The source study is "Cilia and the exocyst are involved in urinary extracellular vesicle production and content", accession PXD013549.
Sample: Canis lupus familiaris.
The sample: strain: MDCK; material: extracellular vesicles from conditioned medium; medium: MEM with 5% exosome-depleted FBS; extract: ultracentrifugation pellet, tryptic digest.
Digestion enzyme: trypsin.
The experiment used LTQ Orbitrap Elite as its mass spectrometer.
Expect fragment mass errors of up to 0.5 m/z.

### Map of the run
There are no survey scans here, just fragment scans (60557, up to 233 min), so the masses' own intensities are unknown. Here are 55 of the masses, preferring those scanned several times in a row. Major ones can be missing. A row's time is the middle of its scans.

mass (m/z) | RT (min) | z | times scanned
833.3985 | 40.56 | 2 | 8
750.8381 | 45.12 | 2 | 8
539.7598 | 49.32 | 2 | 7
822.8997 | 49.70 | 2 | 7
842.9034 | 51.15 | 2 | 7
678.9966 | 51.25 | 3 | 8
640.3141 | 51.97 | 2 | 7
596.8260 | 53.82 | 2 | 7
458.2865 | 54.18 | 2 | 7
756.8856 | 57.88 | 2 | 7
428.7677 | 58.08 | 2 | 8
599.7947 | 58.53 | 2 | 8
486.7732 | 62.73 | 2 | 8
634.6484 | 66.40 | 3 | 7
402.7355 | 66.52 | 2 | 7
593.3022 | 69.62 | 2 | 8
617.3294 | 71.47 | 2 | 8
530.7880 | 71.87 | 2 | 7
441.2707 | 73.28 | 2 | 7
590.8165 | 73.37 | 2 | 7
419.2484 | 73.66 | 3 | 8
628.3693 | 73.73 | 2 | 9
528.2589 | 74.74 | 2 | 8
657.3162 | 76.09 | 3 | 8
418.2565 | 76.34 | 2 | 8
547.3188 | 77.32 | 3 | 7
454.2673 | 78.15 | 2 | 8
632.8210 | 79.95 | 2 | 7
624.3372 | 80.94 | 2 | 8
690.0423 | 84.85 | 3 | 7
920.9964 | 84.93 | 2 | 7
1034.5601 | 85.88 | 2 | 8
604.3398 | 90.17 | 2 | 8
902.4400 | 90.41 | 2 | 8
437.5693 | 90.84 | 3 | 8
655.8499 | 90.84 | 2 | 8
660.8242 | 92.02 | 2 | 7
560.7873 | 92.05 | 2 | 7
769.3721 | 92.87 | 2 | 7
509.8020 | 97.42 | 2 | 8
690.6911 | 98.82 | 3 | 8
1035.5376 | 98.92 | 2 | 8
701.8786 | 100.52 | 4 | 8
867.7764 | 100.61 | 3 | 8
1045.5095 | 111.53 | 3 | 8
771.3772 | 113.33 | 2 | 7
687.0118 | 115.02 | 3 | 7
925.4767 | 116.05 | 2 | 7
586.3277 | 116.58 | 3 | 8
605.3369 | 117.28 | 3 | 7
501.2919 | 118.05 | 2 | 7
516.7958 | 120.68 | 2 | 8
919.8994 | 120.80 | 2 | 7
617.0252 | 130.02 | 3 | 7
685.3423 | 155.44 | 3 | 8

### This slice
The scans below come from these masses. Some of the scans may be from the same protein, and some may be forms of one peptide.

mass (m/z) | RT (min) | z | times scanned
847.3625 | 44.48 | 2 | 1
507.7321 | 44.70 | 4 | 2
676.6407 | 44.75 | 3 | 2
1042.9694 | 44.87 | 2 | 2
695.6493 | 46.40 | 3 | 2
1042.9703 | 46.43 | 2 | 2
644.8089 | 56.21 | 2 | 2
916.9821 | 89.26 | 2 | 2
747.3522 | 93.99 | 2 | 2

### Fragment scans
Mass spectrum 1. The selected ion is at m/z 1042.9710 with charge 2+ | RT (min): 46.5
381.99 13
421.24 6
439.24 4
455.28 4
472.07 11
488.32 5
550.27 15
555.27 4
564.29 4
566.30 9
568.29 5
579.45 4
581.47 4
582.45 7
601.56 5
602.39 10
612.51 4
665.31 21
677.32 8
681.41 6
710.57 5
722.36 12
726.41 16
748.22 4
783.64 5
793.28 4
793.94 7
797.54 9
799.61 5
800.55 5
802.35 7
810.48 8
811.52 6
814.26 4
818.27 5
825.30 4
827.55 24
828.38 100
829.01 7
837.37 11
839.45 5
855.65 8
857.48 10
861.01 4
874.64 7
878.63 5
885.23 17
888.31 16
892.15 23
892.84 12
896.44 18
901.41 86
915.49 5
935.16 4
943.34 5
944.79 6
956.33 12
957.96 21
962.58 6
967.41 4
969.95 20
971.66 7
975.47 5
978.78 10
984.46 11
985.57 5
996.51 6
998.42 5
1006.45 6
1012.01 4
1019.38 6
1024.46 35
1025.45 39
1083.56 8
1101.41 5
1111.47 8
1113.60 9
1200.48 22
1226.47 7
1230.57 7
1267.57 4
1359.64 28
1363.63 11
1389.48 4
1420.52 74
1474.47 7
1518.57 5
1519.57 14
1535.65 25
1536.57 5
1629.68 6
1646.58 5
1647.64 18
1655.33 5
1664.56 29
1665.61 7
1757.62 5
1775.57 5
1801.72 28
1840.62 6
Peak identities:
b3: 421.24
b4: 550.27
y4: 566.30
b5: 665.31
b6: 722.36
y5: 726.41
y6-H2O: 837.37
a7: 857.48
b14++: 888.31
y14++: 901.41
y15++: 957.96
y7-NH3: 967.41
b15++: 969.95
y7: 984.46
y7 isotope: 985.57
b9-H2O: 1083.56
b9: 1101.41
y8: 1113.60
y9: 1200.48
b10: 1230.57
b11: 1359.64
y10: 1363.63
y11: 1420.52
y12-NH3: 1518.57
b12: 1519.57
y12: 1535.65
y12 isotope: 1536.57
b13-H2O: 1629.68
y13-H2O: 1646.58
b13: 1647.64
y13: 1664.56
y13 isotope: 1665.61
b14-H2O: 1757.62
y14: 1801.72
Putative peptide: (cam)-IIHEDGYSEEEC(cam)KQYK 0.90
Source protein: a variant or close relative of Guanine nucleotide-binding protein G(i) subunit alpha-2 (GNAI2, P38400)

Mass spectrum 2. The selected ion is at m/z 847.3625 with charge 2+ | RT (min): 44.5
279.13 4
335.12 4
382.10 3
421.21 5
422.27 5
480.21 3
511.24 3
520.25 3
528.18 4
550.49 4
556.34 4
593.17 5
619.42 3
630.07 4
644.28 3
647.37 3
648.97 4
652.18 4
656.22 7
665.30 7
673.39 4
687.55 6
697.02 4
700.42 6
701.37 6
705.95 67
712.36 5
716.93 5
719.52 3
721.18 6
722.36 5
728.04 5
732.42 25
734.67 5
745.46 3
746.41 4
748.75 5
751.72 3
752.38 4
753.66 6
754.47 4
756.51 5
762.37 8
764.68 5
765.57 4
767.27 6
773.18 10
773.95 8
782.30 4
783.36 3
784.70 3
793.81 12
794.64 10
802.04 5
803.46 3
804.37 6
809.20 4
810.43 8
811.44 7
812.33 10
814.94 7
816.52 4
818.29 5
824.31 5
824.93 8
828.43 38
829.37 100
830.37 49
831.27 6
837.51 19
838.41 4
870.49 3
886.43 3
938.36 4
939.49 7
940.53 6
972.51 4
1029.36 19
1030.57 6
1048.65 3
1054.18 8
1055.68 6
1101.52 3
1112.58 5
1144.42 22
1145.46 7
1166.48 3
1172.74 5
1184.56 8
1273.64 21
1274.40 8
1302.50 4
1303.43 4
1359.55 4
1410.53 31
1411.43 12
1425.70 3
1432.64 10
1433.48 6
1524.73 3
Peak identities:
y2: 335.12
b3: 421.21
y4: 593.17
b5-H2O: 647.37
b5: 665.30
y11++: 705.95
y8: 1029.36
b9: 1101.52
y9: 1144.42
y9 isotope: 1145.46
y10: 1273.64
b11: 1359.55
y11: 1410.53
y11 isotope: 1411.43
Putative peptide: (cam)-IIHEDGYSEEEC(cam)R 0.85
Source protein: Guanine nucleotide-binding protein G(i) subunit alpha-2 (GNAI2, P38400)

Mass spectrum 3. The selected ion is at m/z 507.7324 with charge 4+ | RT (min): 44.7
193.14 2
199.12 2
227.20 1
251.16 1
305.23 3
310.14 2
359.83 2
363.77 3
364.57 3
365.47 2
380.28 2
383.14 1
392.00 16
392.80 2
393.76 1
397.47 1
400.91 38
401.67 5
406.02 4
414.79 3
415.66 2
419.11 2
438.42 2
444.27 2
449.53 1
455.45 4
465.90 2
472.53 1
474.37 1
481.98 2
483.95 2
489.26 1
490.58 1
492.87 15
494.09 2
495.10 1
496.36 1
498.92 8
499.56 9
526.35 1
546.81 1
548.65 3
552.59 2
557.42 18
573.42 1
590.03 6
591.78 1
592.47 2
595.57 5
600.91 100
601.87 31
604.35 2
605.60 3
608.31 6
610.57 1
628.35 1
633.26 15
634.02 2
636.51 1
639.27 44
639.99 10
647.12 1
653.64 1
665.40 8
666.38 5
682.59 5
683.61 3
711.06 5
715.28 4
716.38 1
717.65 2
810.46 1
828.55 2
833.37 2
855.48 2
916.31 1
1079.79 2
Peak identities:
a2: 199.12
y2: 310.14
y5++: 363.77
y9+++: 400.91
b7++: 414.79
y7++: 492.87
y8++: 557.42
y9++: 600.91
b5: 608.31
y15+++: 639.27
b6: 665.40
y10++: 682.59
y11++: 711.06
Putative peptide: IIHEDGYSEEEC(cam)KQYK 0.99
Source protein: a variant or close relative of Guanine nucleotide-binding protein G(i) subunit alpha-2 (GNAI2, P38400)

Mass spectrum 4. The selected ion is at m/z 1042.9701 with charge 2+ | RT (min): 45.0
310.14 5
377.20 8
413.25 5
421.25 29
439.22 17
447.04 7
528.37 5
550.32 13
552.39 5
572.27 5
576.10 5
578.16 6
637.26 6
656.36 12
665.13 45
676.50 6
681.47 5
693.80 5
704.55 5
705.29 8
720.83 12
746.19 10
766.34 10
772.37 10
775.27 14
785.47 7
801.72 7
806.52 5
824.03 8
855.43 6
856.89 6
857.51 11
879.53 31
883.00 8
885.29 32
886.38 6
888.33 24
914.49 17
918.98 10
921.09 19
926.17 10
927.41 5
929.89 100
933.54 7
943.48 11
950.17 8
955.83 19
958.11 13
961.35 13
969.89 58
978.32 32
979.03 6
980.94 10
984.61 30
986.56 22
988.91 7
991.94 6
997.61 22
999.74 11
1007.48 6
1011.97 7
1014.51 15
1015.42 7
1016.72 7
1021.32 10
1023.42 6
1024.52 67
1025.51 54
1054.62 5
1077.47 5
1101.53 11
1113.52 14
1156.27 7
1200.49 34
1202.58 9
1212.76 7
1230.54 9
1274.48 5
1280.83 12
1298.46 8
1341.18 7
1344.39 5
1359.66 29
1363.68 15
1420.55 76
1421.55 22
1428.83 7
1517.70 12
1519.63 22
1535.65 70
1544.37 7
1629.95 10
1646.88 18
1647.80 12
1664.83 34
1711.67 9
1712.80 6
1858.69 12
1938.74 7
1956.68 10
Same precursor as scan 1. A modification may sit on another residue here, which would move the fragments between the two sites. The peaks in common include scan 1's b15++, y7, y8, y9, y10, y11, y12 and y13.
Peak identities:
y2: 310.14
b3: 421.25
b4: 550.32
a5: 637.26
b5: 665.13
y6: 855.43
a7: 857.51
b7: 885.29
b7 isotope: 886.38
y14-H2O++: 921.09
y14++: 929.89
b15++: 969.89
y7: 984.61
y15++: 986.56
b9: 1101.53
y8: 1113.52
y9: 1200.49
a10: 1202.58
b10: 1230.54
b11: 1359.66
y10: 1363.68
y11: 1420.55
y11 isotope: 1421.55
y12-H2O: 1517.70
b12: 1519.63
y12: 1535.65
y13: 1664.83
y14: 1858.69
b15: 1938.74
Putative peptide: IIH(cam)EDGYSEEEC(cam)KQYK 0.85; or (cam)-IIHEDGYSEEEC(cam)KQYK 0.05
Source protein: a variant or close relative of Guanine nucleotide-binding protein G(i) subunit alpha-2 (GNAI2, P38400)

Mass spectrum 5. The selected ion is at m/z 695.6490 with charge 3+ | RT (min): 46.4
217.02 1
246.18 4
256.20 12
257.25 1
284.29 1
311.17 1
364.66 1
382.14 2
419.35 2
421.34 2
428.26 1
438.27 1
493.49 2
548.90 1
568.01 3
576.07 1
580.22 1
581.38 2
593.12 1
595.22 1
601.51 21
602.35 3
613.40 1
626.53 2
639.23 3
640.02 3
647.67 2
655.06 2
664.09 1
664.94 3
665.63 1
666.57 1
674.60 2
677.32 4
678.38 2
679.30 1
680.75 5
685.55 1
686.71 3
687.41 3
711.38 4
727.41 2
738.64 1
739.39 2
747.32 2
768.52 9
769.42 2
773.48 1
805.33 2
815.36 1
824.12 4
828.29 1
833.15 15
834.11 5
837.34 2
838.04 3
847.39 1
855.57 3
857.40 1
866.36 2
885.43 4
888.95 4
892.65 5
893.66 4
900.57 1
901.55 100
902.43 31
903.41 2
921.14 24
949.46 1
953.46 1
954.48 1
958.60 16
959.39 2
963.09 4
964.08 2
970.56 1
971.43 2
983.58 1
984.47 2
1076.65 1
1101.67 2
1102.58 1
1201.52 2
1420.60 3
The same neutral mass as scan 4, in a different charge state. A modification may sit on another residue here, which would move the fragments between the two sites. The peaks in common include scan 4's b7, y6 and y11.
Peak identities:
a2: 256.20
y15+++: 639.23
y12++: 768.52
y13++: 833.15
y6: 855.57
b7: 885.43
y14++: 901.55
y11: 1420.60
Putative peptide: (cam)-IIHEDGYSEEEC(cam)KQYK 0.65
Source protein: a variant or close relative of Guanine nucleotide-binding protein G(i) subunit alpha-2 (GNAI2, P38400), if the peptide is right

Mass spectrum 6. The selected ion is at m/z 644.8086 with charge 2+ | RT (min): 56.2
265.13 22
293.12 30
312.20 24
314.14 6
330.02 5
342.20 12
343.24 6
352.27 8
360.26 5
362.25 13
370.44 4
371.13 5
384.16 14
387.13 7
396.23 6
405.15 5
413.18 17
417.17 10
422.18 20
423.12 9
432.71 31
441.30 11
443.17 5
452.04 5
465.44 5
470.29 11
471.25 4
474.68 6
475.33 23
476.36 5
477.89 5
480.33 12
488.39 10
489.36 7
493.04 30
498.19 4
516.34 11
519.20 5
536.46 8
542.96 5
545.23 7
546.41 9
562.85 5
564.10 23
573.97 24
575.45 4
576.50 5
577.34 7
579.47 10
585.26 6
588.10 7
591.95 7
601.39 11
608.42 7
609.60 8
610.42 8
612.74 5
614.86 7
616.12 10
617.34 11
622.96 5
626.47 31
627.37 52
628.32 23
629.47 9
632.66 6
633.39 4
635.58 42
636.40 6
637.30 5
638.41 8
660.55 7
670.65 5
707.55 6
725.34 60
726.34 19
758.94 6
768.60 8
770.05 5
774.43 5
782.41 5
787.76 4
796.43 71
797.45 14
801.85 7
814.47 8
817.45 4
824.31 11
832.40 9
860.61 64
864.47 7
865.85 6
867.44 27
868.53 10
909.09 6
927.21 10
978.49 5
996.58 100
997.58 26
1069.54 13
Peak identities:
a2: 265.13
b2: 293.12
y3: 362.25
b3: 422.18
y4: 475.33
y4 isotope: 476.36
b4: 493.04
b5: 564.10
precursor-H2O++: 635.58
y5: 638.41
y6: 725.34
y6 isotope: 726.34
y7: 796.43
y7 isotope: 797.45
b7: 814.47
y8: 867.44
y8 isotope: 868.53
y9-H2O: 978.49
y9: 996.58
y9 isotope: 997.58
Putative peptide: YEEAASYIQSK 0.99
Source protein: Guanine nucleotide-binding protein G(i) subunit alpha-2 (GNAI2, P38400)

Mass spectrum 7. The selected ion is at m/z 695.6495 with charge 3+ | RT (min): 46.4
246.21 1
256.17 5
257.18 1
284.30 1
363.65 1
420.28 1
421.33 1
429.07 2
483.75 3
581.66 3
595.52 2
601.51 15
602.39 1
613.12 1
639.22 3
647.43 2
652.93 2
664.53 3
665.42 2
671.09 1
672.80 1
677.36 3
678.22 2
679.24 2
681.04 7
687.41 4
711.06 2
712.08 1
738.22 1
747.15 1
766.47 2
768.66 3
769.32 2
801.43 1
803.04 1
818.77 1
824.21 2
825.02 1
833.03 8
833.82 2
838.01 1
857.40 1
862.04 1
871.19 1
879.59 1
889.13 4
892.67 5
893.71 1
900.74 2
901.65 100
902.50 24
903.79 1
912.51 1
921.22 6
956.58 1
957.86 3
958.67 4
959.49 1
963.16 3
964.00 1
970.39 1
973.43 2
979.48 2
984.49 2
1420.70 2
Same neutral mass as scan 1, at another charge and at about the same time. Shared peaks include scan 1's y7, y14++ and y15++.
Peak identities:
a2: 256.17
y15+++: 639.22
y12++: 768.66
y13++: 833.03
y14++: 901.65
y15++: 957.86
y7: 984.49
Putative peptide: (cam)-IIHEDGYSEEEC(cam)KQYK 0.85
Source protein: a variant or close relative of Guanine nucleotide-binding protein G(i) subunit alpha-2 (GNAI2, P38400)

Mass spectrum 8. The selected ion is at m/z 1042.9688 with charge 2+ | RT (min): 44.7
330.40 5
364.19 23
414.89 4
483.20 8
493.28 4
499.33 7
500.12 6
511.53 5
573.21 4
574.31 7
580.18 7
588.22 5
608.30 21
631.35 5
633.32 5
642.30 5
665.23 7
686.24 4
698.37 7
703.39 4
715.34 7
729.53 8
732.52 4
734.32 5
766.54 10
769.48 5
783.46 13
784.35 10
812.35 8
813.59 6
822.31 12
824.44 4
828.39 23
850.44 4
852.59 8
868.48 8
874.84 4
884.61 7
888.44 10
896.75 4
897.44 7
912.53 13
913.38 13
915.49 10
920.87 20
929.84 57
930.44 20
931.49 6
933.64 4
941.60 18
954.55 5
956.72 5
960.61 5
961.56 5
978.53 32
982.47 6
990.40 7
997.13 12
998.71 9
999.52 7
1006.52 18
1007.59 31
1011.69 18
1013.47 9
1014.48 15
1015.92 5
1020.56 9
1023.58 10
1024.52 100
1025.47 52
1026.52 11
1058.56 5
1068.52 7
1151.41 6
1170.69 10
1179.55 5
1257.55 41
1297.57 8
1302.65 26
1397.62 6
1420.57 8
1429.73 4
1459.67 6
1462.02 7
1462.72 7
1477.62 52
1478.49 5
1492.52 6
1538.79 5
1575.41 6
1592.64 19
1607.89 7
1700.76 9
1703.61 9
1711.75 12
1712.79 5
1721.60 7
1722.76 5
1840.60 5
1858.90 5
Peak identities:
b3: 364.19
b4: 493.28
b5: 608.30
b6: 665.23
y5: 783.46
b7: 828.39
b14++: 888.44
b8-H2O: 897.44
y6: 912.53
b8: 915.49
y14-H2O++: 920.87
y14++: 929.84
y7-NH3: 1024.52
y7-NH3 isotope: 1025.47
y8: 1170.69
y9: 1257.55
b11: 1302.65
y10: 1420.57
y11-H2O: 1459.67
b12: 1462.72
y11: 1477.62
y11 isotope: 1478.49
y12: 1592.64
y13-H2O: 1703.61
y13: 1721.60
y13 isotope: 1722.76
y14: 1858.90
Putative peptide: IIHEDGYSEEEC(cam)K(cam)QYK 0.80; or IIHEDGYSEEEC(cam)KQYK(cam) 0.10
Source protein: a variant or close relative of Guanine nucleotide-binding protein G(i) subunit alpha-2 (GNAI2, P38400)

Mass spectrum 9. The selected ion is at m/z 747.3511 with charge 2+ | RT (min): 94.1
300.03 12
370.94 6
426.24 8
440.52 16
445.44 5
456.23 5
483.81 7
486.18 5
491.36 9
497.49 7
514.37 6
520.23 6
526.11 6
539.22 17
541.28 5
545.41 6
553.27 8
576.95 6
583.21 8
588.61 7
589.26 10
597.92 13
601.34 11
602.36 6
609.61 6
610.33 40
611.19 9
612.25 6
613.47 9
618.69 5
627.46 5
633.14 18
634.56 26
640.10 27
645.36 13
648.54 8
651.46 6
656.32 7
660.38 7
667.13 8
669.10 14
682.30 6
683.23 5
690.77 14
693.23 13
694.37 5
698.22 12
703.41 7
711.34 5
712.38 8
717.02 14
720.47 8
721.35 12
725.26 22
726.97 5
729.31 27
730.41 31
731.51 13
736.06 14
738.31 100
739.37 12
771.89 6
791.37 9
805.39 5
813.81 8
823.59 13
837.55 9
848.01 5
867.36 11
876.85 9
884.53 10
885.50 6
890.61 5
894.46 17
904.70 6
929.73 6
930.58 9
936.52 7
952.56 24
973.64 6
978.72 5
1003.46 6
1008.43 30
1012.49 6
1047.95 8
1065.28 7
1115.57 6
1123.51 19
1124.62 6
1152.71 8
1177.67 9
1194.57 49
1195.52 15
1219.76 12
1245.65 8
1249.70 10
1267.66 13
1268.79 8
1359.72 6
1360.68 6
Peak identities:
b4: 486.18
y4: 539.22
b5-NH3: 583.21
y11++: 597.92
y5: 610.33
y5 isotope: 611.19
y12++: 690.77
y6-NH3: 721.35
y6: 738.31
y7: 837.55
b8-NH3: 867.36
b8: 884.53
b8 isotope: 885.50
y8: 894.46
y9: 1008.43
b10: 1115.57
y10: 1123.51
y10 isotope: 1124.62
y11: 1194.57
y11 isotope: 1195.52
b11-NH3: 1245.65
Putative peptide: LWADNGVQAC(cam)FGR 0.99
Source protein: Guanine nucleotide-binding protein G(i) subunit alpha-2 (GNAI2, P38400)

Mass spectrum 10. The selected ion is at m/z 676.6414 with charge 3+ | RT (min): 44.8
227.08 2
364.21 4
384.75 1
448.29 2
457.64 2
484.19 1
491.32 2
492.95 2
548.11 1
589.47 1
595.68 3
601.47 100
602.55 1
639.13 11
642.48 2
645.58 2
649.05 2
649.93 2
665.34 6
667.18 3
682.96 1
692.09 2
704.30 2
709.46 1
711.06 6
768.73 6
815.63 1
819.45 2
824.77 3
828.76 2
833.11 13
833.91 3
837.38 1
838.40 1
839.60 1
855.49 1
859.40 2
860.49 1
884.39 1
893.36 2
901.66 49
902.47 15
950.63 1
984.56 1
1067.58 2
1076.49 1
Same neutral mass as scan 3, at another charge and at about the same time. The peaks in common include that scan's b6, y7++, y11++ and y15+++.
Peak identities:
b3: 364.21
y7++: 492.95
y15+++: 639.13
b6: 665.34
y11++: 711.06
y12++: 768.73
y13++: 833.11
y14++: 901.66
Putative peptide: IIHEDGYSEEEC(cam)KQYK 0.99
Source protein: a variant or close relative of Guanine nucleotide-binding protein G(i) subunit alpha-2 (GNAI2, P38400)

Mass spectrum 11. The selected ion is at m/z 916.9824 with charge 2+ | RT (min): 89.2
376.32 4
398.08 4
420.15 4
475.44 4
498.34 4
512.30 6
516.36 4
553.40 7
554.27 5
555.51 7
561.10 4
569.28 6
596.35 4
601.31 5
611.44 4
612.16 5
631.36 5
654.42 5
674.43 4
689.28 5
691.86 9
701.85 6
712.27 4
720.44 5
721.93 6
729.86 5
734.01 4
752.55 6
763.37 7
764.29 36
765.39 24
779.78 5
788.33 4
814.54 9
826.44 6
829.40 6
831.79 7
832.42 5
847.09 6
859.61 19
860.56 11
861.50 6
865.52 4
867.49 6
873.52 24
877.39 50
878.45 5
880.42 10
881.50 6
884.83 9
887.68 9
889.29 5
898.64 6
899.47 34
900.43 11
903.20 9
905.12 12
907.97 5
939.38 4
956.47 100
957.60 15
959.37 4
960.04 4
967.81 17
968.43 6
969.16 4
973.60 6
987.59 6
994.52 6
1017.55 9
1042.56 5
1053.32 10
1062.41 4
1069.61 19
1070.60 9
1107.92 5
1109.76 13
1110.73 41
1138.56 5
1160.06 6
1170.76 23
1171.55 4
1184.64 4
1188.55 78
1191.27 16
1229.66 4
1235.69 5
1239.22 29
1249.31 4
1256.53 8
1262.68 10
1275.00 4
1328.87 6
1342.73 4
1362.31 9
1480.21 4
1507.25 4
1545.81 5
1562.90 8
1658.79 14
Peak identities:
b5: 601.31
b6: 764.29
y13++: 788.33
y7: 859.61
y7 isotope: 860.56
b7: 877.39
b7 isotope: 878.45
precursor-H2O++: 907.97
y8-NH3: 939.38
y8: 956.47
y8 isotope: 957.60
y9: 1069.61
y9 isotope: 1070.60
b13: 1545.81
b14: 1658.79
Putative peptide: (cam)-ISQTNYIPTQQDVLR 0.75
Source protein: a variant or close relative of Guanine nucleotide-binding protein G(i) subunit alpha-2 (GNAI2, P38400), if the peptide is right

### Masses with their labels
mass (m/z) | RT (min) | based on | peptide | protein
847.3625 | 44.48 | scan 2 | (cam)-IIHEDGYSEEEC(cam)R | GNAI2
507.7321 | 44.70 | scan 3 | IIHEDGYSEEEC(cam)KQYK | a variant or close relative of GNAI2
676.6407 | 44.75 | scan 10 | IIHEDGYSEEEC(cam)KQYK | a variant or close relative of GNAI2
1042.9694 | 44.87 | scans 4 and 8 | IIH(cam)EDGYSEEEC(cam)KQYK (site uncertain) | a variant or close relative of GNAI2
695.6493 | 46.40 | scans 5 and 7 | (cam)-IIHEDGYSEEEC(cam)KQYK | a variant or close relative of GNAI2
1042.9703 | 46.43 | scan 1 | (cam)-IIHEDGYSEEEC(cam)KQYK | a variant or close relative of GNAI2
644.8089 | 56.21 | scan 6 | YEEAASYIQSK | GNAI2
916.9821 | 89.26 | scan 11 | (cam)-ISQTNYIPTQQDVLR (uncertain) | a variant or close relative of GNAI2, if the peptide is right
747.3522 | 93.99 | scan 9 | LWADNGVQAC(cam)FGR | GNAI2

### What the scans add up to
- Scans 1, 2, 3, 4, 6, 7, 8, 9 and 10: 4 peptides of Guanine nucleotide-binding protein G(i) subunit alpha-2 (GNAI2, P38400) or of its close relatives. Scans 5 and 11 may belong here too.